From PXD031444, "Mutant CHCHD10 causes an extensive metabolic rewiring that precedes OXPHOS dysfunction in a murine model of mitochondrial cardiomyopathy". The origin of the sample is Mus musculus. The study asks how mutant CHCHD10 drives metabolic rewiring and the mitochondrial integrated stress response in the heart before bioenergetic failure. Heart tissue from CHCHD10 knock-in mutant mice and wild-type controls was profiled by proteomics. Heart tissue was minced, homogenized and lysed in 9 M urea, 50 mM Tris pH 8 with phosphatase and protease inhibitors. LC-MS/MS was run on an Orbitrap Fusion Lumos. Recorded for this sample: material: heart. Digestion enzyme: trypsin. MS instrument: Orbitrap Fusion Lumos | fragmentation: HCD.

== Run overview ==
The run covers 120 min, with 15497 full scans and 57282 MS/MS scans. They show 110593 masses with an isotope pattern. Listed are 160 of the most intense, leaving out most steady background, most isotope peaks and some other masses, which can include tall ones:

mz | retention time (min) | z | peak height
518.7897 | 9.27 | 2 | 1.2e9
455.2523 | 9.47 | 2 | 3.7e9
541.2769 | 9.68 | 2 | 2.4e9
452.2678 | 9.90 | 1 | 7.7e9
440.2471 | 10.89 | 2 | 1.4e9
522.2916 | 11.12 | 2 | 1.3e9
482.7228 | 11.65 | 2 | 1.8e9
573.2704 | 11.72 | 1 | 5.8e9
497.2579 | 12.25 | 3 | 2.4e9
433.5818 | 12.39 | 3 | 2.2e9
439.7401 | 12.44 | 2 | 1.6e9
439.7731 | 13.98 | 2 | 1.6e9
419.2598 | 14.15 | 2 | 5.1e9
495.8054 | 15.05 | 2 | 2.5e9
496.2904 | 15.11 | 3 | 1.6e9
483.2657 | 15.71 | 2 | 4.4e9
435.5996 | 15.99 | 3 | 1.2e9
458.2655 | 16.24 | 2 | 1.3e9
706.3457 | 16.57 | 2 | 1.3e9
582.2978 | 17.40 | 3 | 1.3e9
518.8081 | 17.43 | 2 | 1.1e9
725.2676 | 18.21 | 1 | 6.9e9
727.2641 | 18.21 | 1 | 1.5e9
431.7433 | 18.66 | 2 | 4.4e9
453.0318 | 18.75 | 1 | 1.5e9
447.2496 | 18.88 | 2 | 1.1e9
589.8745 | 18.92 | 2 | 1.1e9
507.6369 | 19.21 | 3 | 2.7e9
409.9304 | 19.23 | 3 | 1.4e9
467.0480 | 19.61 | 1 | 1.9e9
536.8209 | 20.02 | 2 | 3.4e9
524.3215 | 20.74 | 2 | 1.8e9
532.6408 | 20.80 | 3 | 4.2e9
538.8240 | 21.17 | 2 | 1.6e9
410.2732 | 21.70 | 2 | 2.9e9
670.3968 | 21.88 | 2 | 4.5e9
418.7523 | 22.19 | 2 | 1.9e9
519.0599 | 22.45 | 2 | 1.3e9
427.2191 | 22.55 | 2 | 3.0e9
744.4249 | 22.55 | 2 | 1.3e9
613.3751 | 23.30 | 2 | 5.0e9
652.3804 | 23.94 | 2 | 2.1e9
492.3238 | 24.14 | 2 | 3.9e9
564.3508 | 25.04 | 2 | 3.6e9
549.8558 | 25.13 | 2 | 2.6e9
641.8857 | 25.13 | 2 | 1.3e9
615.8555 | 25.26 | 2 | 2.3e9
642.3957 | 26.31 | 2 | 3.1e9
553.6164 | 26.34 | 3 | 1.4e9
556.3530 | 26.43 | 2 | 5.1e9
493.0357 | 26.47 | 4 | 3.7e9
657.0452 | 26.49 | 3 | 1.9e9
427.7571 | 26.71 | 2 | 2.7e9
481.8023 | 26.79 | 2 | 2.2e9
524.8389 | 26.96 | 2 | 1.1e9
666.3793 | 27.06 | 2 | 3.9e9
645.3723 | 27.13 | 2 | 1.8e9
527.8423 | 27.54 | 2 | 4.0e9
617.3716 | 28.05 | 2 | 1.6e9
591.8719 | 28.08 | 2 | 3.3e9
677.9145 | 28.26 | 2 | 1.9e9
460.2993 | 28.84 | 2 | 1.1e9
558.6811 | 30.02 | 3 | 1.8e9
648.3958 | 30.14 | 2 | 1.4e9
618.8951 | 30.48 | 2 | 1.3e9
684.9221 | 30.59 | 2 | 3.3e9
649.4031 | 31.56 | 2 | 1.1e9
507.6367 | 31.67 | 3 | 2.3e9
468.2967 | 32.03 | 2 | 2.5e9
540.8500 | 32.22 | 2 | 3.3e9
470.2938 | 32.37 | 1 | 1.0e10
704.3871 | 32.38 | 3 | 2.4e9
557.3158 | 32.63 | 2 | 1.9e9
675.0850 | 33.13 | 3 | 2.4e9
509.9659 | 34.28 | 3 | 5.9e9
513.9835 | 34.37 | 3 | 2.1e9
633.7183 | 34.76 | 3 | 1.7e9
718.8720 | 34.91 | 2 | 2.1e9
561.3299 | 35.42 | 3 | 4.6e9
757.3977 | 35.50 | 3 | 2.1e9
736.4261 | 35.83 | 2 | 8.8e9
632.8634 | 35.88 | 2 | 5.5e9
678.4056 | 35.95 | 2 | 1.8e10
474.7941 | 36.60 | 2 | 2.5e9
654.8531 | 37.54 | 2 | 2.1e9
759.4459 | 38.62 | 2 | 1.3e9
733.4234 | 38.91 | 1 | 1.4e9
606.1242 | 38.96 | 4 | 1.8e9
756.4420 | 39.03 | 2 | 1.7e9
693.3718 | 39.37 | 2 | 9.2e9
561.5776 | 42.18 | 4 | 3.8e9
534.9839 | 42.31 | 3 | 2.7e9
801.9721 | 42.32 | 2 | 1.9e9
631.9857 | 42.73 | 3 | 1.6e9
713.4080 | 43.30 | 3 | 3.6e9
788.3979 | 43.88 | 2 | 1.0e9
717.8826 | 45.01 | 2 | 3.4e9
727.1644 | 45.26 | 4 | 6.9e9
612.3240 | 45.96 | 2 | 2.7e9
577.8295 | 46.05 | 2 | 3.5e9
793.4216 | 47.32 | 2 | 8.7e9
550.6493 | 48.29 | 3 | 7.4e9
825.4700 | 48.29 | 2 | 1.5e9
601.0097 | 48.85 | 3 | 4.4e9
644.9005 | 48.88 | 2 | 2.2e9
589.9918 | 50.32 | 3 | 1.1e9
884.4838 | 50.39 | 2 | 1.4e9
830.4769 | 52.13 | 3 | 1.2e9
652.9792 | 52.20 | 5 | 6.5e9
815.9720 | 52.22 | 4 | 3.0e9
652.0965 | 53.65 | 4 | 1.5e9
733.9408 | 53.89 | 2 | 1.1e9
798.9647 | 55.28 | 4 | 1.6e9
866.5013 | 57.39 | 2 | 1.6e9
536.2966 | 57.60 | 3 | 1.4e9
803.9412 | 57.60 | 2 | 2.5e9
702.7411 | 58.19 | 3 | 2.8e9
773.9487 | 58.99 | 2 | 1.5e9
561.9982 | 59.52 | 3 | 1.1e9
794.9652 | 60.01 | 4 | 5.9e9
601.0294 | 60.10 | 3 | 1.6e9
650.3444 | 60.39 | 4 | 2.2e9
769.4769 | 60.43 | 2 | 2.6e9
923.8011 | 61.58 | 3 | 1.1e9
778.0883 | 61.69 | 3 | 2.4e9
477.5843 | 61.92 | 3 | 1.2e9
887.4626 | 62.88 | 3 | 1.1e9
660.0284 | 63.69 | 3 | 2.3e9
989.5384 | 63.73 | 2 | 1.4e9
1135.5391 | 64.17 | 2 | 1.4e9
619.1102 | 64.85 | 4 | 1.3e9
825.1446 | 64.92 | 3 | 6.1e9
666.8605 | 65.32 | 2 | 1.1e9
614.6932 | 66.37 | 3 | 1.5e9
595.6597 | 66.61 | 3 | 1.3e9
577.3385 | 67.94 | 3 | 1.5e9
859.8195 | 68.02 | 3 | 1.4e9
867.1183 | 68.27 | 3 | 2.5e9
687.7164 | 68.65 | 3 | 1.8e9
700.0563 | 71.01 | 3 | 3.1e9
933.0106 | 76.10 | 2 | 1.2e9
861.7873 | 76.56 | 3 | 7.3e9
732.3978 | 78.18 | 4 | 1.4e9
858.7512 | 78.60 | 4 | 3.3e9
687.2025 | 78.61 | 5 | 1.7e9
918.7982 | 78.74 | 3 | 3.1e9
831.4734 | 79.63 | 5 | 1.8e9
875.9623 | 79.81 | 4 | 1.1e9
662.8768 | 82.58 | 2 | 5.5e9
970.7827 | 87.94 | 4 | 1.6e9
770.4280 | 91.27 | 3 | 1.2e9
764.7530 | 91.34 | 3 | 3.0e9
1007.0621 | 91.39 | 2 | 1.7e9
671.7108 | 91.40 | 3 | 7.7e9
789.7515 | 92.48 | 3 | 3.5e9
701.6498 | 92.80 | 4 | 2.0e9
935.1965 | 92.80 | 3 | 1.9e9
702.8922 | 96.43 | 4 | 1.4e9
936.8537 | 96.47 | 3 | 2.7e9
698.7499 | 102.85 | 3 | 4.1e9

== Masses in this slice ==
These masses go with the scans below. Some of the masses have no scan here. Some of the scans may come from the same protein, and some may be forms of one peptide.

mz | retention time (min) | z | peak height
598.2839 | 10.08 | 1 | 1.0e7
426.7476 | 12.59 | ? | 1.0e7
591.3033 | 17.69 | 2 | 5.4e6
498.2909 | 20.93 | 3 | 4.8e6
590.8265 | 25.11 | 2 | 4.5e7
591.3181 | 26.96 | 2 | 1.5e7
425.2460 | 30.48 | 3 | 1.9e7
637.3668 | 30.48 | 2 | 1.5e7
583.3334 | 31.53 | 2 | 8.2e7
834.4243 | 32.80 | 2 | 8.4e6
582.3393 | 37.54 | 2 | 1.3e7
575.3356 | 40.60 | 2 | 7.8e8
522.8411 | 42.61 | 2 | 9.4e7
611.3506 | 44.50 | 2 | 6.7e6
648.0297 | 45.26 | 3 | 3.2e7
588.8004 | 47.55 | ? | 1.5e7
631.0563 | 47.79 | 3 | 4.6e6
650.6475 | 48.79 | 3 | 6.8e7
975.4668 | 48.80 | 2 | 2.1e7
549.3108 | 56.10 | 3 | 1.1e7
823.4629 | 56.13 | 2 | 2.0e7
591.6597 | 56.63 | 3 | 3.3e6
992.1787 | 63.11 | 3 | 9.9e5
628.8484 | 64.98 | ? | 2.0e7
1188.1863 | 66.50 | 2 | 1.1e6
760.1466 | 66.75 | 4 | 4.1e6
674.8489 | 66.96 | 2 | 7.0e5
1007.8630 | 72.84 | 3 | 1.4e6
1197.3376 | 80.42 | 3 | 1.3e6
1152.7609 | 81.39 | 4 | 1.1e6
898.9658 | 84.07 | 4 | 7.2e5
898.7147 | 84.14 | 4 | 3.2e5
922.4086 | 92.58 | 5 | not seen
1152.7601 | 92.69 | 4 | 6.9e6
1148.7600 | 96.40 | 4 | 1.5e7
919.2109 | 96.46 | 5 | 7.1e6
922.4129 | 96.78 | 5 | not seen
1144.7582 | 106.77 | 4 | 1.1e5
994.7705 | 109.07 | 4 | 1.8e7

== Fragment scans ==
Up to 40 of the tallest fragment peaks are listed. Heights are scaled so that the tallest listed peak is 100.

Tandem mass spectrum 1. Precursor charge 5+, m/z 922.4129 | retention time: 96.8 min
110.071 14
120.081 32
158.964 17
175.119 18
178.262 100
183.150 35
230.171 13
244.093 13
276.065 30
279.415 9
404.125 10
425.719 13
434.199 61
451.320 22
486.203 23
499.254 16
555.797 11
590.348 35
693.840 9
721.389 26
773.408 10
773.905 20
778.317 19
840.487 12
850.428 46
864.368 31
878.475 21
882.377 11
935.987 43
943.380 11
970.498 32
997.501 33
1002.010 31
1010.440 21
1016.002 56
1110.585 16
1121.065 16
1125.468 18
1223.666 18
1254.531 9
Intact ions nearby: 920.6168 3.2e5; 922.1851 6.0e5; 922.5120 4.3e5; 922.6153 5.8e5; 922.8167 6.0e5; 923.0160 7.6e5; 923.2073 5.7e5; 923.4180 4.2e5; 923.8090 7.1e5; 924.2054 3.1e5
Ions assigned:
175.119,y_1
434.199,y_4
590.348,b_3
721.389,b_4
850.428,b_5
997.501,b_6
1110.585,b_7
1223.666,b_8
773.408,b_11^2
878.475,b_13^2
935.987,b_14^2
1016.002,b_15^2
1121.065,b_17^2
244.093,internal DQ
276.065,internal DC(+57.02)
404.125,internal C(+57.02)DQ
486.203,internal PLDC(+57.02)
110.071,imm. H
120.081,imm. F
Top candidate: (+304.21)-EGVMEFLLANHPLDC(+57.02)PIC(+57.02)DQGGEC(+57.02)DLQDQSM(+15.99)M(+15.99)FGSDR 0.90

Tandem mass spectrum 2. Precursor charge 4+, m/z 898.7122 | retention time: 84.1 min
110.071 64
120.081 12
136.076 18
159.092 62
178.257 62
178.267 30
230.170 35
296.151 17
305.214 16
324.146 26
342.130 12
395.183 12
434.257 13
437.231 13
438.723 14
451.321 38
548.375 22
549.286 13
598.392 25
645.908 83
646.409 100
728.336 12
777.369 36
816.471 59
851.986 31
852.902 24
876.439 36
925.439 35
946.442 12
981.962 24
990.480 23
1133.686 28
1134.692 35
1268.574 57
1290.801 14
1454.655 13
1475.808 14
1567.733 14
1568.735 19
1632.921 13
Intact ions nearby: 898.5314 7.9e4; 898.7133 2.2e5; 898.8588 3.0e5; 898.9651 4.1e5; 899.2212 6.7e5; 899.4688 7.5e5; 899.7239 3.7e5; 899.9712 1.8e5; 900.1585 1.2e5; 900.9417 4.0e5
Ions assigned:
451.321,y_1
598.392,y_2
1290.801,y_5
645.908,y_5^2
816.471,y_8^2
851.986,y_9^2
434.257,b_1
342.130,internal PED
395.183,internal HWA
437.231,internal WIH
110.071,imm. H
120.081,imm. F
136.076,imm. Y
159.092,imm. W
305.214,intact tag
646.409,y_5^2 isotope
Top candidate: (+304.21)-ENNNVNYDWIHWAPEDPYK(+304.21)FK(+304.21) 0.80

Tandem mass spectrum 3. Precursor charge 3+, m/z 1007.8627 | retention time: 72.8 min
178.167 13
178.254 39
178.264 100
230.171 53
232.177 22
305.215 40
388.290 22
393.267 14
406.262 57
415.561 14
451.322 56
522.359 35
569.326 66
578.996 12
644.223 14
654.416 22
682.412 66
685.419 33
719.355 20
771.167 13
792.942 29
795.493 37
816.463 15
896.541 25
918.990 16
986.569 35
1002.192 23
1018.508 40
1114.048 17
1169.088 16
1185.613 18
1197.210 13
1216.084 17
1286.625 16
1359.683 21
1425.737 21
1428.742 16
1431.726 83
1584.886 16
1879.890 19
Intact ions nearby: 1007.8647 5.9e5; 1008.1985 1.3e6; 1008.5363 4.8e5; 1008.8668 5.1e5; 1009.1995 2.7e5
Ions assigned:
451.322,y_1
522.359,y_2
685.419,y_3
816.463,y_4
986.569,y_6
1584.886,y_11
792.942,y_11^2
918.990,y_13^2
1114.048,y_16^2
406.262,b_1
569.326,b_2
682.412,b_3
795.493,b_4
896.541,b_5
1185.613,b_7
719.355,b_9^2
1018.508,b_14^2
1169.088,b_17^2
654.416,a_3
1002.192,parent-NH3^3
305.215,intact tag
Top candidate: (+304.21)-TYILTC(+57.02)EHDVLRDDGIMYAK(+304.21) 0.99

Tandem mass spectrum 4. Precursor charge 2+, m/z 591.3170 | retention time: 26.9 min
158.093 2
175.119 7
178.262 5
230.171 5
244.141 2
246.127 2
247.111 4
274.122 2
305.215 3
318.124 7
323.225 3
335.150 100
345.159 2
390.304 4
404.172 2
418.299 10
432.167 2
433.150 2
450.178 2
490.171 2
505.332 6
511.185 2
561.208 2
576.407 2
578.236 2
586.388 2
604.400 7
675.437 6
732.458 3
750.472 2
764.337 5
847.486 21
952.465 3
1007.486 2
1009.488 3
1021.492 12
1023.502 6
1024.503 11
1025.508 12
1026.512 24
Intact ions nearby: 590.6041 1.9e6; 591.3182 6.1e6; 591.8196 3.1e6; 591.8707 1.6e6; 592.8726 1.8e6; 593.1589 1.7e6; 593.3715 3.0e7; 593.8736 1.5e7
Ions assigned:
175.119,y_1
335.150,y_2
450.178,y_3
578.236,y_5
764.337,y_7
418.299,b_1
505.332,b_2
604.400,b_3
675.437,b_4
732.458,b_5
847.486,b_6
158.093,y_1-NH3
318.124,y_2-NH3
432.167,y_3-H2O
433.150,y_3-NH3
490.171,y_4-NH3
561.208,y_5-NH3
586.388,b_3-H2O
390.304,a_1
576.407,a_3
305.215,intact tag
Top candidate: (+304.21)-LSVAGN(+0.98)C(+57.02)R 0.99

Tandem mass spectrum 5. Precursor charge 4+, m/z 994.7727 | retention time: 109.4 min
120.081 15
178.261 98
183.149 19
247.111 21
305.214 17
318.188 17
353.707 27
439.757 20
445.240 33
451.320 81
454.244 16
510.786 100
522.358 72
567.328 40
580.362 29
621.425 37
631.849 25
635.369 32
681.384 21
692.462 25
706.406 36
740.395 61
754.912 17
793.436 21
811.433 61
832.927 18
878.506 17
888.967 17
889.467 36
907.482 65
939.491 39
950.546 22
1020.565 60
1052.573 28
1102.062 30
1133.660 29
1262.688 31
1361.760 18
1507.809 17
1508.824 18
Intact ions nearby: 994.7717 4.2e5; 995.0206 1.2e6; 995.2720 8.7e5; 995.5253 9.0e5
Ions assigned:
451.320,y_1
580.362,y_2
740.395,y_3
811.433,y_4
939.491,y_5
1052.573,y_6
1507.809,y_11
635.369,b_4
706.406,b_5
793.436,b_6
907.482,b_7
1020.565,b_8
1133.660,b_9
1262.688,b_10
1361.760,b_11
1508.824,b_12
889.467,b_7-H2O
247.111,internal VM(+15.99)
120.081,imm. F
305.214,intact tag
Top candidate: (+304.21)-TGTAASNLIEVFVDGQSVM(+15.99)VEPGTTVLQAC(+57.02)EK(+304.21) 0.80 or (+304.21)-TGTAASNLIEVFVDGQSVMVEP(+15.99)GTTVLQAC(+57.02)EK(+304.21) 0.15
Too few site-determining ions to place the modification firmly.

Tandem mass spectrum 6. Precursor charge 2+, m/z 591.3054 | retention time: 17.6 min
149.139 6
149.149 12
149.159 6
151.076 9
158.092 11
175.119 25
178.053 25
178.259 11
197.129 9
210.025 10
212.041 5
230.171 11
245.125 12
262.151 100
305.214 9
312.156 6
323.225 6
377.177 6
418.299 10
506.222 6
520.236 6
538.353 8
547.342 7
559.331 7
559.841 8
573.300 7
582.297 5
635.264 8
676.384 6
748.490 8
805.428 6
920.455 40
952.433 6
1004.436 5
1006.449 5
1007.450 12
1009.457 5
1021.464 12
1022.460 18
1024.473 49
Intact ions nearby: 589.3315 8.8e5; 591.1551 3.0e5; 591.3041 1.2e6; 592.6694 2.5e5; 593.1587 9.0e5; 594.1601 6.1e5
Ions assigned:
175.119,y_1
520.236,y_4
635.264,y_5
418.299,b_1
547.342,b_2
158.092,y_1-NH3
582.297,parent-H2O^2
305.214,intact tag
Top candidate: (+304.21)-LEDSEER 0.90

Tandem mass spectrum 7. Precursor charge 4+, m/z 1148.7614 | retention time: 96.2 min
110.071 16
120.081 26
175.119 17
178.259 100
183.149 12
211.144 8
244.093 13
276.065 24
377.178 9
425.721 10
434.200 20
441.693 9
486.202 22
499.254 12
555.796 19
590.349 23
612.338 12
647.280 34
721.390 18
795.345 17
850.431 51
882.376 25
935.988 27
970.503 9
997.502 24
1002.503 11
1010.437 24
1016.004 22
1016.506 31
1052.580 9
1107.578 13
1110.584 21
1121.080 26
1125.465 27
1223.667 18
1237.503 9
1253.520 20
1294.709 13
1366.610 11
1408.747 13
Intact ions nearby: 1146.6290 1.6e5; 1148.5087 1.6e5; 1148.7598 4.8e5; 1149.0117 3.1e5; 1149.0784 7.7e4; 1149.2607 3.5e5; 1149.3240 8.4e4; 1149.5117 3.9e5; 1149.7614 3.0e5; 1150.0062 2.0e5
Against scan 1, the neutral mass is about 16.01 Da lighter. The peaks in common include that scan's b_6, b_7, b_8, b_14^2, b_15^2, b_17^2, y_1 and y_4.
Ions assigned:
175.119,y_1
377.178,y_3
434.200,y_4
590.349,b_3
721.390,b_4
850.431,b_5
997.502,b_6
1110.584,b_7
1223.667,b_8
1294.709,b_9
1408.747,b_10
935.988,b_14^2
1016.004,b_15^2
1121.080,b_17^2
795.345,y_7-CH4SO
882.376,y_8-CH4SO
1010.437,y_9-CH4SO
1125.465,y_10-CH4SO
1253.520,y_11-CH4SO
1366.610,y_12-CH4SO
183.149,internal PL-CO
211.144,internal PL
244.093,internal DQ
276.065,internal DC(+57.02)
486.202,internal PLDC(+57.02)
110.071,imm. H
120.081,imm. F
1016.506,b_15^2 isotope
Top candidate: (+304.21)-EGVMEFLLANHPLDC(+57.02)PIC(+57.02)DQGGEC(+57.02)DLQDQSM(+15.99)MFGSDR 0.55 or (+304.21)-EGVMEFLLANHPLDC(+57.02)PIC(+57.02)DQGGEC(+57.02)DLQDQSMM(+15.99)FGSDR 0.35
Too few site-determining ions to place the modification firmly.

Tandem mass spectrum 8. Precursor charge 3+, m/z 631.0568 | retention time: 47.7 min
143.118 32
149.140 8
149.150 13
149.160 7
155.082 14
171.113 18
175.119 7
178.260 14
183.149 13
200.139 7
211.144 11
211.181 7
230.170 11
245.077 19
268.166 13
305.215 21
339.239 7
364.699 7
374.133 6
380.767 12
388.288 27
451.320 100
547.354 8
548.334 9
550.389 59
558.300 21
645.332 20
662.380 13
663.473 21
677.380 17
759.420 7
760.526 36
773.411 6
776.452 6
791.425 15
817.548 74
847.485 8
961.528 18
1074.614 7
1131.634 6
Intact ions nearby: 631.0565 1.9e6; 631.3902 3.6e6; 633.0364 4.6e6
Ions assigned:
451.320,y_1
550.389,y_2
663.473,y_3
760.526,y_4
380.767,y_4^2
817.548,y_5
171.113,b_2
847.485,b_5
961.528,b_6
1074.614,b_7
1131.634,b_8
662.380,b_10-H2O^2
143.118,a_2
155.082,internal GP
183.149,internal PL-CO
211.144,internal PL
245.077,internal ED
268.166,internal IGP
547.354,internal K(+304.21)N
548.334,internal DK(+304.21)
677.380,internal EDK(+304.21)
776.452,internal VEDK(+304.21)
791.425,internal EDK(+304.21)N
305.215,intact tag
Top candidate: AVEDK(+304.21)NIGPLVK(+304.21) 0.99

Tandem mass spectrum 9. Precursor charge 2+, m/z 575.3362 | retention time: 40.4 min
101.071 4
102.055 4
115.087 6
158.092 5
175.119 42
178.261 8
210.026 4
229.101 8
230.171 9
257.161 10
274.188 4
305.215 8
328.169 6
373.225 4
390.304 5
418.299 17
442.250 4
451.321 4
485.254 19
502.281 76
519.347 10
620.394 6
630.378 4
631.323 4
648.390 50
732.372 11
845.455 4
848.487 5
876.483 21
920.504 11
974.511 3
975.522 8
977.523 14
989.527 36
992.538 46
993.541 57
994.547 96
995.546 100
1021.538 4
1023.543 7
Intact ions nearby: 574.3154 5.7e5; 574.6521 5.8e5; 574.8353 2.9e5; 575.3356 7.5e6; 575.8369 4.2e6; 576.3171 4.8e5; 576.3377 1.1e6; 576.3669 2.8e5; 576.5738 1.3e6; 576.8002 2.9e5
Ions assigned:
175.119,y_1
274.188,y_2
502.281,y_4
631.323,y_5
732.372,y_6
418.299,b_1
519.347,b_2
648.390,b_3
876.483,b_5
158.092,y_1-NH3
257.161,y_2-NH3
485.254,y_4-NH3
630.378,b_3-H2O
390.304,a_1
620.394,a_3
848.487,a_5
328.169,internal PMV
102.055,imm. E
305.215,intact tag
Top candidate: (+304.21)-LTEPMVR 0.99

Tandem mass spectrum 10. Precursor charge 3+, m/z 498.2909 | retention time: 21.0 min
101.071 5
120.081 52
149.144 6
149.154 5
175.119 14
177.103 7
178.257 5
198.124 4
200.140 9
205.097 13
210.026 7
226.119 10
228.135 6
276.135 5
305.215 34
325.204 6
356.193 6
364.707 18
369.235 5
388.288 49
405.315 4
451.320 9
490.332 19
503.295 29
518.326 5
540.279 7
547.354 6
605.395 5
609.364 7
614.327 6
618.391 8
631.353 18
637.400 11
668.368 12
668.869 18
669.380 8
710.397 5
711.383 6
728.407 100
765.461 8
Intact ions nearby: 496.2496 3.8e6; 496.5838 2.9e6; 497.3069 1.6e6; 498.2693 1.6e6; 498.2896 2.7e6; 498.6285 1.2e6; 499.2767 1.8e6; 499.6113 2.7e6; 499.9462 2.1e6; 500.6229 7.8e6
Ions assigned:
175.119,y_1
503.295,y_5
631.353,y_6
728.407,y_7
364.707,y_7^2
609.364,y_9^2
276.135,b_3
765.461,b_5
614.327,y_6-NH3
710.397,y_7-H2O
711.383,y_7-NH3
356.193,y_7-NH3^2
101.071,a_2
177.103,internal FG-CO
198.124,internal PQ-CO
205.097,internal FG
226.119,internal PQ
490.332,internal GK(+304.21)
637.400,internal FGK(+304.21)
120.081,imm. F
305.215,intact tag
Top candidate: GAFGK(+304.21)PQGTVAR 0.85

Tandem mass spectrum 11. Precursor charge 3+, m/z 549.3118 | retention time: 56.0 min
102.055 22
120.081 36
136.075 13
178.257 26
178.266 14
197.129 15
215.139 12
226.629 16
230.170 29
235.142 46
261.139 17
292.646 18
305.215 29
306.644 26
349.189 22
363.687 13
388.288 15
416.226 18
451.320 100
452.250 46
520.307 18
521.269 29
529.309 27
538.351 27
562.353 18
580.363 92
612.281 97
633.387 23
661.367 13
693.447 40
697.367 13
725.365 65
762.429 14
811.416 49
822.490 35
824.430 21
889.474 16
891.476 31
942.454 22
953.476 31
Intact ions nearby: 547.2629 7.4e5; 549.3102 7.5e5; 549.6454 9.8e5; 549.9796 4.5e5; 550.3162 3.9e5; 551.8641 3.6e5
Ions assigned:
451.320,y_1
580.363,y_2
693.447,y_3
822.490,y_4
452.250,b_1
612.281,b_2
725.365,b_3
824.430,b_4
953.476,b_5
562.353,y_2-H2O
661.367,b_3-CH4SO
889.474,b_5-CH4SO
697.367,a_3
102.055,imm. E
305.215,intact tag
Top candidate: (+304.21)-M(+15.99)C(+57.02)LVEIEK(+304.21) 0.99

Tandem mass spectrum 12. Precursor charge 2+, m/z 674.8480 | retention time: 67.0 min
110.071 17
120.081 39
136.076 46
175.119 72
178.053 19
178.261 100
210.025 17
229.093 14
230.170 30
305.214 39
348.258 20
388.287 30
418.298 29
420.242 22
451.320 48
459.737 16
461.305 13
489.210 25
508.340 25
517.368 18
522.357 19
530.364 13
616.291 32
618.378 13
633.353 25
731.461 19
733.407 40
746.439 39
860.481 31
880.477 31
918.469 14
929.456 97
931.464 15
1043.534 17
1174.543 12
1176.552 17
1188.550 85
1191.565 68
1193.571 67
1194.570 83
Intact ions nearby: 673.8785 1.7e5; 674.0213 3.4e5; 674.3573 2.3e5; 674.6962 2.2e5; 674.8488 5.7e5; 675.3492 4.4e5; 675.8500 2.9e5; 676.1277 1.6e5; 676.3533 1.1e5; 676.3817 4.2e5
Ions assigned:
175.119,y_1
616.291,y_4
929.456,y_7
420.242,b_1
733.407,b_4
880.477,b_5
1043.534,b_6
120.081,imm. F
136.076,imm. Y
305.214,intact tag
Top candidate: (+304.21)-DLAEFYMR 0.99

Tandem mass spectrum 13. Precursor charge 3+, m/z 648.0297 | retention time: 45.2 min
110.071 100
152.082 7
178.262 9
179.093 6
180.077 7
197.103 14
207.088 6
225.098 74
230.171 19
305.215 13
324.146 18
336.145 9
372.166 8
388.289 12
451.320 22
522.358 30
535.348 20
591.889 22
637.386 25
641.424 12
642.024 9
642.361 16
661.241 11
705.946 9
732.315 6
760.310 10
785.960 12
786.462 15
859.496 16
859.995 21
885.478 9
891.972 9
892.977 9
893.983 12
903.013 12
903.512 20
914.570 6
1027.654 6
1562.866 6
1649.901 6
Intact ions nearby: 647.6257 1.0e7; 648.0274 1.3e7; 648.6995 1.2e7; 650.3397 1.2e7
Ions assigned:
451.320,y_1
522.358,y_2
637.386,y_3
535.348,y_4^2
591.889,y_5^2
641.424,y_6^2
705.946,y_7^2
785.960,y_8^2
859.496,y_9^2
903.013,y_10^2
225.098,b_2
372.166,b_3
661.241,b_5
760.310,b_6
207.088,b_2-H2O
197.103,a_2
732.315,a_6
642.024,parent-H2O^3
642.361,parent-NH3^3
110.071,imm. H
305.215,intact tag
786.462,y_8^2 isotope
859.995,y_9^2 isotope
903.512,y_10^2 isotope
Top candidate: HSFC(+57.02)EVLK(+304.21)DAK(+304.21) 0.99

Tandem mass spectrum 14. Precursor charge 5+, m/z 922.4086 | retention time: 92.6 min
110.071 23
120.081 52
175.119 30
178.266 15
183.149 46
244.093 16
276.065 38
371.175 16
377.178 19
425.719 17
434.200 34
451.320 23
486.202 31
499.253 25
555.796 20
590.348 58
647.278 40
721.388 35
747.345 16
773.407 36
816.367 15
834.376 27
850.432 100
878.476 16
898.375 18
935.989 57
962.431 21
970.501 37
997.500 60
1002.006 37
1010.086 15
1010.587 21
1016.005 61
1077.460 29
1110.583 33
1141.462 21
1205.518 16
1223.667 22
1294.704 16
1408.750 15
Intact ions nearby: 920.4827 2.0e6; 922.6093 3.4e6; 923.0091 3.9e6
Same precursor as scan 1, but 4 min earlier. Shared peaks include that scan's b_7, b_8, b_11^2, b_13^2, b_14^2, b_15^2, y_1 and y_4.
Ions assigned:
175.119,y_1
377.178,y_3
434.200,y_4
590.348,b_3
721.388,b_4
850.432,b_5
997.500,b_6
1110.583,b_7
1223.667,b_8
1294.704,b_9
1408.750,b_10
773.407,b_11^2
878.476,b_13^2
935.989,b_14^2
1016.005,b_15^2
898.375,y_8-CH4SO
1141.462,y_10-CH4SO
244.093,internal DQ
276.065,internal DC(+57.02)
371.175,internal C(+57.02)PI
486.202,internal PLDC(+57.02)
110.071,imm. H
120.081,imm. F
Top candidate: (+304.21)-EGVMEFLLANHPLDC(+57.02)PIC(+57.02)DQGGEC(+57.02)DLQDQSM(+15.99)M(+15.99)FGSDR 0.90

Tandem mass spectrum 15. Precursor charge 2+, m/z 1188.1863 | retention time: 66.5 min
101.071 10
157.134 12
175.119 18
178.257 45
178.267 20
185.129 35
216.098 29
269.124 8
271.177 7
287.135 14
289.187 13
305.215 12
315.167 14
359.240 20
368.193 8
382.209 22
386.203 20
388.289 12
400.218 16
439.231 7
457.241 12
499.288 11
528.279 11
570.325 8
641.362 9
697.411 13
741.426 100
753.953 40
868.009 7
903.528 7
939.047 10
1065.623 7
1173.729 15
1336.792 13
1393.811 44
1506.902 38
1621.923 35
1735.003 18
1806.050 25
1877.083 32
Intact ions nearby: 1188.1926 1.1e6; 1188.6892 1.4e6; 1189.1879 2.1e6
Ions assigned:
175.119,y_1
359.240,y_3
741.426,y_7
1173.729,y_8
1336.792,y_9
1393.811,y_10
697.411,y_10^2
1506.902,y_11
753.953,y_11^2
1621.923,y_12
1735.003,y_13
868.009,y_13^2
1806.050,y_14
903.528,y_14^2
1877.083,y_15
939.047,y_15^2
185.129,b_2
400.218,b_4
499.288,b_5
570.325,b_6
641.362,b_7
271.177,y_2-NH3
382.209,b_4-H2O
157.134,a_2
216.098,internal SQ
269.124,internal ASQ-H2O
287.135,internal ASQ
315.167,internal SQV
386.203,internal ASQV
101.071,imm. Q
305.215,intact tag
Top candidate: IASQVAALDLGYK(+304.21)PGVEAIR 0.99

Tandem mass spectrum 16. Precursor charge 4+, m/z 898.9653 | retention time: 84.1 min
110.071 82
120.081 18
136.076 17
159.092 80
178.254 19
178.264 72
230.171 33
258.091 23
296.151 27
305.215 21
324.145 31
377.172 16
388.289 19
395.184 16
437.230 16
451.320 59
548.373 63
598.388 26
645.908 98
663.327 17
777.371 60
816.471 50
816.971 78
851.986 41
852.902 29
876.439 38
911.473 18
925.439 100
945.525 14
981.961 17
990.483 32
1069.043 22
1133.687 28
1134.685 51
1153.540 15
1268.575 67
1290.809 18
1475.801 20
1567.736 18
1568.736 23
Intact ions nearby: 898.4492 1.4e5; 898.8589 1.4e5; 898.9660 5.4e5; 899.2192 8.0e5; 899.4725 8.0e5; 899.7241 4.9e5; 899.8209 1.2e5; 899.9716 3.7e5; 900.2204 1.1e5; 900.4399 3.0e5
Ions assigned:
451.320,y_1
598.388,y_2
1290.809,y_5
645.908,y_5^2
816.471,y_8^2
851.986,y_9^2
663.327,b_3
777.371,b_4
876.439,b_5
990.483,b_6
1153.540,b_7
1268.575,b_8
1567.736,b_10
852.902,b_11^2
296.151,internal HW-CO
324.145,internal HW
395.184,internal HWA
437.230,internal WIH
110.071,imm. H
120.081,imm. F
136.076,imm. Y
159.092,imm. W
305.215,intact tag
816.971,y_8^2 isotope
1568.736,b_10 isotope
Top candidate: (+304.21)-ENN(+0.98)NVNYDWIHWAPEDPYK(+304.21)FK(+304.21) 0.50 or (+304.21)-EN(+0.98)NNVNYDWIHWAPEDPYK(+304.21)FK(+304.21) 0.45
Too few site-determining ions to place the modification firmly.

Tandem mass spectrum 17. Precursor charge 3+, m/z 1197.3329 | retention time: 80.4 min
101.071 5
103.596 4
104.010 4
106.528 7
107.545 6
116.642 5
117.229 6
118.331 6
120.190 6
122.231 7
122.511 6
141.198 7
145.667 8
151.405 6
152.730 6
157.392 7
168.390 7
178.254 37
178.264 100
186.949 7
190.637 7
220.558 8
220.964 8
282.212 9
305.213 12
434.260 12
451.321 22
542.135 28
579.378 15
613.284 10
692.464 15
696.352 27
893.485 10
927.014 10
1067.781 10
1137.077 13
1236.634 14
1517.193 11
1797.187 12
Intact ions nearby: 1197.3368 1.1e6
Ions assigned: none made
Top candidate: not identified

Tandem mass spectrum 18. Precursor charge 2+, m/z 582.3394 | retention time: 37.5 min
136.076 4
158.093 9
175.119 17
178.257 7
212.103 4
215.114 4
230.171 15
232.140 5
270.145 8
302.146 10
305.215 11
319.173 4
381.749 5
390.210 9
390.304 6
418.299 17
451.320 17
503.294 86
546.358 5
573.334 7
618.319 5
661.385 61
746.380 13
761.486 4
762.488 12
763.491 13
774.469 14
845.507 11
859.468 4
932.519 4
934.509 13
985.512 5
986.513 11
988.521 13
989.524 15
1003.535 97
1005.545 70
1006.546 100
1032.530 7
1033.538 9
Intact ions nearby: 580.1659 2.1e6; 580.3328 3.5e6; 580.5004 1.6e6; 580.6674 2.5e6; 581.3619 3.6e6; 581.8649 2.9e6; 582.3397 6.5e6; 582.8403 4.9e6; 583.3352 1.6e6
Ions assigned:
175.119,y_1
232.140,y_2
319.173,y_3
390.210,y_4
503.294,y_5
618.319,y_6
746.380,y_7
418.299,b_1
546.358,b_2
661.385,b_3
774.469,b_4
845.507,b_5
158.093,y_1-NH3
215.114,y_2-NH3
302.146,y_3-NH3
390.304,a_1
573.334,parent-H2O^2
305.215,intact tag
Top candidate: (+304.21)-LQDIASGR 0.99

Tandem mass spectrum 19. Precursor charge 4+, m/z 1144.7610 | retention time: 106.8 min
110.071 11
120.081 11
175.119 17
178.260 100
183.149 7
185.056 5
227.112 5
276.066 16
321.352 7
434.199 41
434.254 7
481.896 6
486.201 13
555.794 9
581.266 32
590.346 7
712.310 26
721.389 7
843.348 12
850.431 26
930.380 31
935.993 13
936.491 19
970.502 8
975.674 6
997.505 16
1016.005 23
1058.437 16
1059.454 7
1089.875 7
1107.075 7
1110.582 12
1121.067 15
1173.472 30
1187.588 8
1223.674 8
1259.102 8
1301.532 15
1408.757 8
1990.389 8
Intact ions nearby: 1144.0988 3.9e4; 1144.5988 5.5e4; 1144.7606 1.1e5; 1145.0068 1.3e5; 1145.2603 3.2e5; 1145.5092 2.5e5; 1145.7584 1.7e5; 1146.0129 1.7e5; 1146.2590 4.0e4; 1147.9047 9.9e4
Relative to scan 14, the neutral mass is about 31.99 Da lighter. Shared peaks include scan 14's b_6, b_7, b_8, b_10, b_14^2, b_15^2, y_1 and y_4.
Ions assigned:
175.119,y_1
434.199,y_4
581.266,y_5
712.310,y_6
843.348,y_7
930.380,y_8
1058.437,y_9
1173.472,y_10
1301.532,y_11
434.254,b_1
590.346,b_3
721.389,b_4
850.431,b_5
997.505,b_6
1110.582,b_7
1223.674,b_8
1408.757,b_10
935.993,b_14^2
1016.005,b_15^2
1121.067,b_17^2
276.066,internal DC(+57.02)
486.201,internal PLDC(+57.02)
110.071,imm. H
120.081,imm. F
936.491,b_14^2 isotope
Top candidate: (+304.21)-EGVMEFLLANHPLDC(+57.02)PIC(+57.02)DQGGEC(+57.02)DLQDQSMMFGSDR 0.99

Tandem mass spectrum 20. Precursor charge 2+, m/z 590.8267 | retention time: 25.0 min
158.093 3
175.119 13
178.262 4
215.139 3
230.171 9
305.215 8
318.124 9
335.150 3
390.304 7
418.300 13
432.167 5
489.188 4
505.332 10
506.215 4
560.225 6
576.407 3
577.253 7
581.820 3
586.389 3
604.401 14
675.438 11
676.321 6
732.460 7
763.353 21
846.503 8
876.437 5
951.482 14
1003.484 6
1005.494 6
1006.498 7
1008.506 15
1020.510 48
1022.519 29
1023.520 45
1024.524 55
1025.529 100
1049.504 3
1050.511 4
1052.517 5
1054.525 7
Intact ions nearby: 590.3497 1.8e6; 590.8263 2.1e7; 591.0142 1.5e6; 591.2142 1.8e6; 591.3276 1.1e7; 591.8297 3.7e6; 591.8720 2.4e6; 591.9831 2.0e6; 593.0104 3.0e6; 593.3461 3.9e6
Compared with scan 4, the neutral mass is about 0.98 Da lighter. The peaks in common include that scan's b_1, b_2, b_3, b_4, b_5, y_1 and y_2. Shifted by that mass: scan 4's b_6 to 846.503, y_5 to 577.253, y_7 to 763.353.
Ions assigned:
175.119,y_1
335.150,y_2
506.215,y_4
577.253,y_5
676.321,y_6
763.353,y_7
418.300,b_1
505.332,b_2
604.401,b_3
675.438,b_4
732.460,b_5
846.503,b_6
158.093,y_1-NH3
318.124,y_2-NH3
432.167,y_3-NH3
489.188,y_4-NH3
560.225,y_5-NH3
586.389,b_3-H2O
390.304,a_1
576.407,a_3
581.820,parent-H2O^2
305.215,intact tag
Top candidate: (+304.21)-LSVAGNC(+57.02)R 0.99

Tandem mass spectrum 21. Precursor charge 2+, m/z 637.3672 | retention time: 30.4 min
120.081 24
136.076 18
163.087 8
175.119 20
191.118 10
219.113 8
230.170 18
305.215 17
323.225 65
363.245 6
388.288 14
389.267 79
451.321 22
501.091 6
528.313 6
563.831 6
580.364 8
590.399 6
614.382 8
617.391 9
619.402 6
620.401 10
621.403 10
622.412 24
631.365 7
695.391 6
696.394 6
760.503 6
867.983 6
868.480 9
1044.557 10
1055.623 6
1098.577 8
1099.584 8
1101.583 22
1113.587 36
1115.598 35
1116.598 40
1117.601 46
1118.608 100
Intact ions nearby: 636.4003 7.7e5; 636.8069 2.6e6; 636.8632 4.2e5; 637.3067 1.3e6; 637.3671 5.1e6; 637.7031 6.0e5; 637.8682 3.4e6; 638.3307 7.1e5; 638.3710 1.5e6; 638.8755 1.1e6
Ions assigned:
175.119,y_1
389.267,y_4^2
1055.623,y_6
528.313,y_6^2
563.831,y_7^2
219.113,b_2
590.399,y_2-NH3
760.503,y_4-NH3
191.118,a_2
120.081,imm. F
136.076,imm. Y
305.215,intact tag
Top candidate: FAYDGLK(+304.21)R 0.95

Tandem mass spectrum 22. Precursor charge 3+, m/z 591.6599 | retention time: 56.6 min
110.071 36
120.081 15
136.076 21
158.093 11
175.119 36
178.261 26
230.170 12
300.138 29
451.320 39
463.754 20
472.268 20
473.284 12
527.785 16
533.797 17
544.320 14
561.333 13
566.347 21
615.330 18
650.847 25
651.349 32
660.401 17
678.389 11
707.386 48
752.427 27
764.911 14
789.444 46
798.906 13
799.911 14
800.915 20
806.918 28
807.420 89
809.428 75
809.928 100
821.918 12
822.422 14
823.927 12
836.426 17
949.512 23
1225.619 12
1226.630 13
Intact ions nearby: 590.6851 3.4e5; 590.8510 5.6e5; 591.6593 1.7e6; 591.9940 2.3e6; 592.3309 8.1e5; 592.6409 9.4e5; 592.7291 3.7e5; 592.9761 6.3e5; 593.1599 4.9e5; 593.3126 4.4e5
Ions assigned:
175.119,y_1
473.284,y_4
544.320,y_5
707.386,y_6
836.426,y_7
949.512,y_8
1225.619,y_10
533.797,b_6^2
615.330,b_7^2
650.847,b_8^2
158.093,y_1-NH3
678.389,b_3-NH3
120.081,imm. F
136.076,imm. Y
651.349,b_8^2 isotope
1226.630,y_10 isotope
Top candidate: (+304.21)-SRFELEYALNAR 0.99

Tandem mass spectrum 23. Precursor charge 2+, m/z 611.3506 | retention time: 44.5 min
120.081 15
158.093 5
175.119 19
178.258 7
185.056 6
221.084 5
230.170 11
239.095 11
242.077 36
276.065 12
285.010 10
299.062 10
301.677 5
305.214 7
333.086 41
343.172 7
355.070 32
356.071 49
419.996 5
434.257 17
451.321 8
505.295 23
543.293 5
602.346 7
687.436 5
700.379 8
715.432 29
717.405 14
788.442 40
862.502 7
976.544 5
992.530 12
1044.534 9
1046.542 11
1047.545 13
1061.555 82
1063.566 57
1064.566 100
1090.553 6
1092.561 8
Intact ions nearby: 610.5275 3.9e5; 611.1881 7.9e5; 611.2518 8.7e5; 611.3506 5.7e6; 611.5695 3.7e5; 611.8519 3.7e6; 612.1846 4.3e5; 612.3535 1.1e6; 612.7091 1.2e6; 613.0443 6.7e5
Ions assigned:
175.119,y_1
717.405,y_6
788.442,y_7
434.257,b_1
505.295,b_2
602.346,b_3
715.432,b_4
862.502,b_5
976.544,b_6
158.093,y_1-NH3
343.172,y_3-NH3
700.379,y_6-NH3
687.436,a_4
543.293,internal PLFNA
120.081,imm. F
305.214,intact tag
Top candidate: (+304.21)-EAPLFNAR 0.99

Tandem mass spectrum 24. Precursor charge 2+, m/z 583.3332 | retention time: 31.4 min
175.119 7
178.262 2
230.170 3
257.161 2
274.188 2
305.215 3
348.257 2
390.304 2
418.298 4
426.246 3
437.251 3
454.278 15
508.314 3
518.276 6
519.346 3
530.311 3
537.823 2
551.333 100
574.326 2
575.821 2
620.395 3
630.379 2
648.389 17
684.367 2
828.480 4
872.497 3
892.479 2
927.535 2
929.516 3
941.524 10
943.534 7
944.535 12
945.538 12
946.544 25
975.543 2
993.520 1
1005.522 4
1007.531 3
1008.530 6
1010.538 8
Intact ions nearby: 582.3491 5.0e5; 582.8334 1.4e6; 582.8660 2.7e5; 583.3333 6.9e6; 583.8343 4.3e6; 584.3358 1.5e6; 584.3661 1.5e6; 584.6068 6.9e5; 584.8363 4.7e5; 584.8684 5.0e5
Against scan 9, this peptide measures about 15.99 Da heavier. Recurring here: that scan's b_1, b_2, b_3, y_1 and y_2. Shifted by that mass: that scan's b_5 to 892.479, y_4 to 518.276.
Ions assigned:
175.119,y_1
274.188,y_2
518.276,y_4
418.298,b_1
519.346,b_2
648.389,b_3
892.479,b_5
257.161,y_2-NH3
454.278,y_4-CH4SO
684.367,y_6-CH4SO
630.379,b_3-H2O
828.480,b_5-CH4SO
390.304,a_1
620.395,a_3
551.333,parent-CH4SO^2
574.326,parent-H2O^2
305.215,intact tag
Top candidate: (+304.21)-LTEPM(+15.99)VR 0.99

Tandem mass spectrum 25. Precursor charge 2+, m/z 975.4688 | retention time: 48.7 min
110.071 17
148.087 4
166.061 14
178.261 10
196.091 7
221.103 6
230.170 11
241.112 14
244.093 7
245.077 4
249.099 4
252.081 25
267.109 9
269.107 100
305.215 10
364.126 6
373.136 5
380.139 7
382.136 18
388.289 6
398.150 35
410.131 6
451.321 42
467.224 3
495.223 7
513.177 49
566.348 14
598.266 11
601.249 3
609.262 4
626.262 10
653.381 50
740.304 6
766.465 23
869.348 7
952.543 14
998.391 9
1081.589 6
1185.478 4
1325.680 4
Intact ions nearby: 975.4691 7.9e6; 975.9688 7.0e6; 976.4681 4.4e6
Ions assigned:
451.321,y_1
566.348,y_2
653.381,y_3
766.465,y_4
952.543,y_5
1081.589,y_6
269.107,b_2
398.150,b_3
513.177,b_4
626.262,b_5
740.304,b_6
869.348,b_7
998.391,b_8
380.139,b_3-H2O
241.112,a_2
598.266,a_5
244.093,internal NE
245.077,internal ED
249.099,internal HE-H2O
267.109,internal HE
364.126,internal HED-H2O
373.136,internal NEE
382.136,internal HED
495.223,internal HEDI
110.071,imm. H
305.215,intact tag
Top candidate: MHEDINEEWISDK(+304.21) 0.99

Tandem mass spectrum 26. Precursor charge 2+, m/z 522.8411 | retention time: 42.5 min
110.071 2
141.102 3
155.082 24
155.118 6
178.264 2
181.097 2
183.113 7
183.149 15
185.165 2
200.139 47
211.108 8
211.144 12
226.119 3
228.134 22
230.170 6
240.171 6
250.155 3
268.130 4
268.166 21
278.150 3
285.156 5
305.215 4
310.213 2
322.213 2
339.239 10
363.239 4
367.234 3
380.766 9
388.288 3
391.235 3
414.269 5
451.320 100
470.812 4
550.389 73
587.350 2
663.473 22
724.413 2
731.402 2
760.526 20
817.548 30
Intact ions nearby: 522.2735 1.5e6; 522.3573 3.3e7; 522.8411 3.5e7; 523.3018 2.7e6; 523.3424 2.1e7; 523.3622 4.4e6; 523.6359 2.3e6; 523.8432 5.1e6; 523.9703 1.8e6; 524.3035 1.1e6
Relative to scan 8, the neutral mass is about 846.48 Da lighter. Shared peaks include that scan's y_1, y_2, y_3, y_4, y_4^2 and y_5. Shifted by that mass: that scan's b_7 to 228.134 (b_2 here), b_8 to 285.156 (b_3 here).
Ions assigned:
451.320,y_1
550.389,y_2
663.473,y_3
760.526,y_4
380.766,y_4^2
817.548,y_5
228.134,b_2
285.156,b_3
211.108,b_2-NH3
268.130,b_3-NH3
200.139,a_2
155.082,internal GP
183.149,internal PL-CO
211.144,internal PL
268.166,internal IGP
310.213,internal PLV
367.234,internal GPLV
305.215,intact tag
Top candidate: NIGPLVK(+304.21) 0.98

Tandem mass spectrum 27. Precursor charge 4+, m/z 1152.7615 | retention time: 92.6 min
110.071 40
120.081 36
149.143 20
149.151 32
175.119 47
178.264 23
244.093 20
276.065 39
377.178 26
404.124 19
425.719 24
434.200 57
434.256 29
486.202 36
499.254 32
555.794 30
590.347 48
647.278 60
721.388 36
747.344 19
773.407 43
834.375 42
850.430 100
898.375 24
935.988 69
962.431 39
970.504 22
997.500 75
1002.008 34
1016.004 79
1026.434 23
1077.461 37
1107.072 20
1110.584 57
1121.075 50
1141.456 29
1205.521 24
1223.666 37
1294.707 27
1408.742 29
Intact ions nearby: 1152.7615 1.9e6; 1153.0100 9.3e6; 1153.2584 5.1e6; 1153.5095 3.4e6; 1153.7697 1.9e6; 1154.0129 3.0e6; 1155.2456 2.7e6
Same neutral mass as scan 14, in a different charge state and at about the same time. Shared peaks include that scan's b_9, b_10, b_11^2, b_14^2, b_15^2, y_1, y_3 and y_4.
Ions assigned:
175.119,y_1
377.178,y_3
434.200,y_4
434.256,b_1
590.347,b_3
721.388,b_4
850.430,b_5
997.500,b_6
1110.584,b_7
1223.666,b_8
1294.707,b_9
1408.742,b_10
773.407,b_11^2
935.988,b_14^2
1016.004,b_15^2
1121.075,b_17^2
898.375,y_8-CH4SO
1026.434,y_9-CH4SO
1141.456,y_10-CH4SO
244.093,internal DQ
276.065,internal DC(+57.02)
404.124,internal C(+57.02)DQ
486.202,internal PLDC(+57.02)
110.071,imm. H
120.081,imm. F
Top candidate: (+304.21)-EGVMEFLLANHPLDC(+57.02)PIC(+57.02)DQGGEC(+57.02)DLQDQSM(+15.99)M(+15.99)FGSDR 0.90

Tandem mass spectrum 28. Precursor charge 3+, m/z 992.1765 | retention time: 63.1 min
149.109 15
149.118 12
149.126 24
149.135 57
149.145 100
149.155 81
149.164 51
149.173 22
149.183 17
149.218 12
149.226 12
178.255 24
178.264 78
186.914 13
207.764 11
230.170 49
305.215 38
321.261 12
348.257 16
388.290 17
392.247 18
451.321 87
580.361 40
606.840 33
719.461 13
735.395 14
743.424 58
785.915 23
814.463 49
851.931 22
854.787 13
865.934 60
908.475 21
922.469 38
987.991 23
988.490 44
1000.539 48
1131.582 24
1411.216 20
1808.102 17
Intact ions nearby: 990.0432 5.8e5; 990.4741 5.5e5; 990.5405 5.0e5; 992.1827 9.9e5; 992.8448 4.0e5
Ions assigned:
451.321,y_1
580.361,y_2
743.424,y_3
814.463,y_4
1000.539,y_5
1131.582,y_6
392.247,b_1
606.840,b_6^2
735.395,b_8^2
785.915,b_9^2
865.934,b_10^2
922.469,b_11^2
987.991,b_12^2
305.215,intact tag
988.490,b_12^2 isotope
Top candidate: (+304.21)-SSGEK(+304.21)DEQTC(+57.02)LMWAYEK(+304.21) 0.99

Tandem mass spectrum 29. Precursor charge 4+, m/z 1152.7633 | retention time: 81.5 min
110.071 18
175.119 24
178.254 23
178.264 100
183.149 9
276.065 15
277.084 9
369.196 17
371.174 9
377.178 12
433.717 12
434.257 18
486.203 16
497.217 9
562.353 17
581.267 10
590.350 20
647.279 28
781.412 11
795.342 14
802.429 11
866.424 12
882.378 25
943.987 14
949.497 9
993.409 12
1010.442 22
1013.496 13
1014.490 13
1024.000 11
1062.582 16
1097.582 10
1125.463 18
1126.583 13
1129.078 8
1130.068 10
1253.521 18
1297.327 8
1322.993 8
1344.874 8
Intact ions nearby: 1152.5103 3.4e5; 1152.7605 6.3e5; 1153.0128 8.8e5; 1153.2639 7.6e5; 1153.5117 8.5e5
Ions assigned:
175.119,y_1
377.178,y_3
581.267,y_5
434.257,b_1
590.350,b_3
866.424,b_5
1013.496,b_6
1126.583,b_7
781.412,b_11^2
943.987,b_14^2
1024.000,b_15^2
1129.078,b_17^2
795.342,y_7-CH4SO
882.378,y_8-CH4SO
1010.442,y_9-CH4SO
1125.463,y_10-CH4SO
1253.521,y_11-CH4SO
802.429,b_5-CH4SO
949.497,b_6-CH4SO
1062.582,b_7-CH4SO
562.353,a_3
371.174,internal C(+57.02)PI
486.203,internal PLDC(+57.02)
110.071,imm. H
1014.490,b_6 isotope
Top candidate: (+304.21)-EGVM(+15.99)EFLLANHPLDC(+57.02)PIC(+57.02)DQGGEC(+57.02)DLQDQSMM(+15.99)FGSDR 0.45 or (+304.21)-EGVM(+15.99)EFLLANHPLDC(+57.02)PIC(+57.02)DQGGEC(+57.02)DLQDQSM(+15.99)MFGSDR 0.45
Too few site-determining ions to place the modification firmly.

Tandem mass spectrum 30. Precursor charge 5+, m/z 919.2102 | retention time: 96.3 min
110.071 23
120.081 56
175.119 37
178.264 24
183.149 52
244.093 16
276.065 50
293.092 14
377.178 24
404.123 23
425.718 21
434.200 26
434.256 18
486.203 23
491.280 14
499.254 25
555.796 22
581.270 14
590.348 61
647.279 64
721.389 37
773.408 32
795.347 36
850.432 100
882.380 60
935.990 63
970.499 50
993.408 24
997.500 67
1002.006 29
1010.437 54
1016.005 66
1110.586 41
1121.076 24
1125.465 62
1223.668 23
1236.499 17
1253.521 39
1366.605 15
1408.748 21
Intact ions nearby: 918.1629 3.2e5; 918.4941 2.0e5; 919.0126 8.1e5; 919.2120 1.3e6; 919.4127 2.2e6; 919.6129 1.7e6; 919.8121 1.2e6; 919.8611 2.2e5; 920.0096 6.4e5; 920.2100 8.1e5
Ions assigned:
175.119,y_1
377.178,y_3
434.200,y_4
581.270,y_5
434.256,b_1
491.280,b_2
590.348,b_3
721.389,b_4
850.432,b_5
997.500,b_6
1110.586,b_7
1223.668,b_8
1408.748,b_10
773.408,b_11^2
935.990,b_14^2
1016.005,b_15^2
1121.076,b_17^2
795.347,y_7-CH4SO
882.380,y_8-CH4SO
1010.437,y_9-CH4SO
1125.465,y_10-CH4SO
1253.521,y_11-CH4SO
1366.605,y_12-CH4SO
244.093,internal DQ
276.065,internal DC(+57.02)
404.123,internal C(+57.02)DQ
486.203,internal PLDC(+57.02)
110.071,imm. H
120.081,imm. F
Top candidate: (+304.21)-EGVMEFLLANHPLDC(+57.02)PIC(+57.02)DQGGEC(+57.02)DLQDQSM(+15.99)MFGSDR 0.45 or (+304.21)-EGVMEFLLANHPLDC(+57.02)PIC(+57.02)DQGGEC(+57.02)DLQDQSMM(+15.99)FGSDR 0.40
Too few site-determining ions to place the modification firmly.

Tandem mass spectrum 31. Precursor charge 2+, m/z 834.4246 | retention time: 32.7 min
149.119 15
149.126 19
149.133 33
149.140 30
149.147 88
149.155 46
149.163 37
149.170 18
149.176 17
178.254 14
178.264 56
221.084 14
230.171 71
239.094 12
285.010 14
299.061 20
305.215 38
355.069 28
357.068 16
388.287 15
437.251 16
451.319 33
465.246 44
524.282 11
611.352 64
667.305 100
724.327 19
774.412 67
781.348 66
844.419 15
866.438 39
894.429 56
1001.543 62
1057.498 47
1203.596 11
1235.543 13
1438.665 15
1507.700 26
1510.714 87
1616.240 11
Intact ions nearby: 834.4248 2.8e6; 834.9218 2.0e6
Ions assigned:
451.319,y_1
611.352,y_2
774.412,y_3
1001.543,y_6
1203.596,y_8
465.246,b_1
667.305,b_3
724.327,b_4
781.348,b_5
894.429,b_6
1057.498,b_7
437.251,a_1
524.282,a_2
866.438,a_6
305.215,intact tag
Top candidate: (+304.21)-C(+57.02)SDGGIYC(+57.02)K(+304.21) 0.99

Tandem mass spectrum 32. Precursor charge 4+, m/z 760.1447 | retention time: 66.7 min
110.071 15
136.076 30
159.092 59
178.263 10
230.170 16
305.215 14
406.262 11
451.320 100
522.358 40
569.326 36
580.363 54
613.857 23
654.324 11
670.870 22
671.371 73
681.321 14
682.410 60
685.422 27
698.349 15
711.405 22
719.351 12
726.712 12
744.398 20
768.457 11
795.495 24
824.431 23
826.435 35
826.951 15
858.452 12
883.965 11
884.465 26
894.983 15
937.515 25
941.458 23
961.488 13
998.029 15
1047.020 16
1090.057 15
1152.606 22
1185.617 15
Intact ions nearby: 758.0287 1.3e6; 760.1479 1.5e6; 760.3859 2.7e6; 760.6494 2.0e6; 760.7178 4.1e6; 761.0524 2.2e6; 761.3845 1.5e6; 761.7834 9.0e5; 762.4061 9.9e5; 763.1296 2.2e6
Against scan 3, this peptide measures about 15.98 Da heavier. Recurring here: that scan's b_2, b_3, b_4, b_7, b_9^2, y_1, y_2 and y_3.
Ions assigned:
451.320,y_1
522.358,y_2
685.422,y_3
858.452,y_12^2
406.262,b_1
569.326,b_2
682.410,b_3
795.495,b_4
1185.617,b_7
719.351,b_9^2
1047.020,b_15^2
698.349,b_15^3
768.457,y_4-CH4SO
110.071,imm. H
136.076,imm. Y
305.215,intact tag
Top candidate: (+304.21)-TYILTC(+57.02)EHDVLRDDGIM(+15.99)YAK(+304.21) 0.99

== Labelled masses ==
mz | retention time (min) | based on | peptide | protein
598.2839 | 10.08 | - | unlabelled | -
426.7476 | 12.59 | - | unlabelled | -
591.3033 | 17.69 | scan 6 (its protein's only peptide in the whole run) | (+304.21)-LEDSEER | Nlrp1b (rests on one peptide)
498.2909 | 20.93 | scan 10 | GAFGK(+304.21)PQGTVAR | Rpl10l (or a close relative)
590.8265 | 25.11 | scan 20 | (+304.21)-LSVAGNC(+57.02)R | Ndufs1
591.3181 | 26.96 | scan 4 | (+304.21)-LSVAGN(+0.98)C(+57.02)R | Ndufs1
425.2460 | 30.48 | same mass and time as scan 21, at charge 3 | FAYDGLK(+304.21)R | Ndufs1
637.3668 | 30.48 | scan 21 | FAYDGLK(+304.21)R | Ndufs1
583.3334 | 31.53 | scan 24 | (+304.21)-LTEPM(+15.99)VR | Ndufs1
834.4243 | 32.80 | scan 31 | (+304.21)-C(+57.02)SDGGIYC(+57.02)K(+304.21) | Gbe1
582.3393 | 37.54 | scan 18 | (+304.21)-LQDIASGR | Ndufs1
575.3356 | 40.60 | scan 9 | (+304.21)-LTEPMVR | Ndufs1
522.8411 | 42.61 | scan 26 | NIGPLVK(+304.21) | Ndufs1
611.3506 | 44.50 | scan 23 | (+304.21)-EAPLFNAR | Ndufs1
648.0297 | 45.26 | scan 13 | HSFC(+57.02)EVLK(+304.21)DAK(+304.21) | Ndufs1
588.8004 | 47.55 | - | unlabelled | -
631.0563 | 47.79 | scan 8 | AVEDK(+304.21)NIGPLVK(+304.21) | Ndufs1
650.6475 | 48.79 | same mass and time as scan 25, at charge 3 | MHEDINEEWISDK(+304.21) | Ndufs1
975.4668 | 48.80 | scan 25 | MHEDINEEWISDK(+304.21) | Ndufs1
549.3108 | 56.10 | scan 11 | (+304.21)-M(+15.99)C(+57.02)LVEIEK(+304.21) | Ndufs1
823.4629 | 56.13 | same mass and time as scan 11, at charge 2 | (+304.21)-M(+15.99)C(+57.02)LVEIEK(+304.21) | Ndufs1
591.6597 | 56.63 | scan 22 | (+304.21)-SRFELEYALNAR | Tnni3k
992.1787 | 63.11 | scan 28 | (+304.21)-SSGEK(+304.21)DEQTC(+57.02)LMWAYEK(+304.21) | Tnni3k
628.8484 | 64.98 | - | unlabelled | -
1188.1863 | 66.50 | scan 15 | IASQVAALDLGYK(+304.21)PGVEAIR | Ndufs1
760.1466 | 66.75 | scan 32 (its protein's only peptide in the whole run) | (+304.21)-TYILTC(+57.02)EHDVLRDDGIM(+15.99)YAK(+304.21) | Nceh1 (rests on one peptide)
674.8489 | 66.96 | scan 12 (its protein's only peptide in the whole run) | (+304.21)-DLAEFYMR | Trappc10 (rests on one peptide)
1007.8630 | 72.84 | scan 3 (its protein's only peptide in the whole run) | (+304.21)-TYILTC(+57.02)EHDVLRDDGIMYAK(+304.21) | Nceh1 (rests on one peptide)
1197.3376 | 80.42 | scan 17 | unlabelled | -
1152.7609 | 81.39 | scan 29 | (+304.21)-EGVM(+15.99)EFLLANHPLDC(+57.02)PIC(+57.02)DQGGEC(+57.02)DLQDQSMM(+15.99)FGSDR (site uncertain) | Ndufs1
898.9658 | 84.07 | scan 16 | (+304.21)-ENN(+0.98)NVNYDWIHWAPEDPYK(+304.21)FK(+304.21) (site uncertain) | Gbe1
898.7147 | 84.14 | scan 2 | (+304.21)-ENNNVNYDWIHWAPEDPYK(+304.21)FK(+304.21) (uncertain) | Gbe1, if the peptide is right
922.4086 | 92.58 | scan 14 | (+304.21)-EGVMEFLLANHPLDC(+57.02)PIC(+57.02)DQGGEC(+57.02)DLQDQSM(+15.99)M(+15.99)FGSDR | Ndufs1
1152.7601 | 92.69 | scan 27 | (+304.21)-EGVMEFLLANHPLDC(+57.02)PIC(+57.02)DQGGEC(+57.02)DLQDQSM(+15.99)M(+15.99)FGSDR | Ndufs1
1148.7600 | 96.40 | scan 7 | (+304.21)-EGVMEFLLANHPLDC(+57.02)PIC(+57.02)DQGGEC(+57.02)DLQDQSM(+15.99)MFGSDR (site uncertain) | Ndufs1
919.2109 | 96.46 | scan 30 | (+304.21)-EGVMEFLLANHPLDC(+57.02)PIC(+57.02)DQGGEC(+57.02)DLQDQSM(+15.99)MFGSDR (site uncertain) | Ndufs1
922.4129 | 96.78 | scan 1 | (+304.21)-EGVMEFLLANHPLDC(+57.02)PIC(+57.02)DQGGEC(+57.02)DLQDQSM(+15.99)M(+15.99)FGSDR | Ndufs1
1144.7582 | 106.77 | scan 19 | (+304.21)-EGVMEFLLANHPLDC(+57.02)PIC(+57.02)DQGGEC(+57.02)DLQDQSMMFGSDR | Ndufs1
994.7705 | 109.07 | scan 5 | (+304.21)-TGTAASNLIEVFVDGQSVM(+15.99)VEPGTTVLQAC(+57.02)EK(+304.21) (site uncertain) | Ndufs1

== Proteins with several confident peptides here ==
- Scans 1, 4, 5, 7, 8, 9, 11, 13, 14, 15, 18, 19, 20, 21, 23, 24, 25, 26, 27, 29 and 30: 13 peptides of NADH-ubiquinone oxidoreductase 75 kDa subunit, mitochondrial (Ndufs1, Q91VD9). These scans cover residues 24-55, 69-84, 114-150, 159-170, 277-289, 292-299, 302-308, 410-417, 452-470 and 519-538 of its 727 residues.
- Scans 16 and 31: 2 peptides of 1,4-alpha-glucan-branching enzyme (Gbe1, Q9D6Y9). These scans cover residues 81-89 and 167-187 of its 702 residues. Scan 2 may belong here too.
- Scans 22 and 28: 2 peptides of Serine/threonine-protein kinase TNNI3K (Tnni3k, Q5GIG6). These scans cover residues 375-391 and 764-775 of its 834 residues.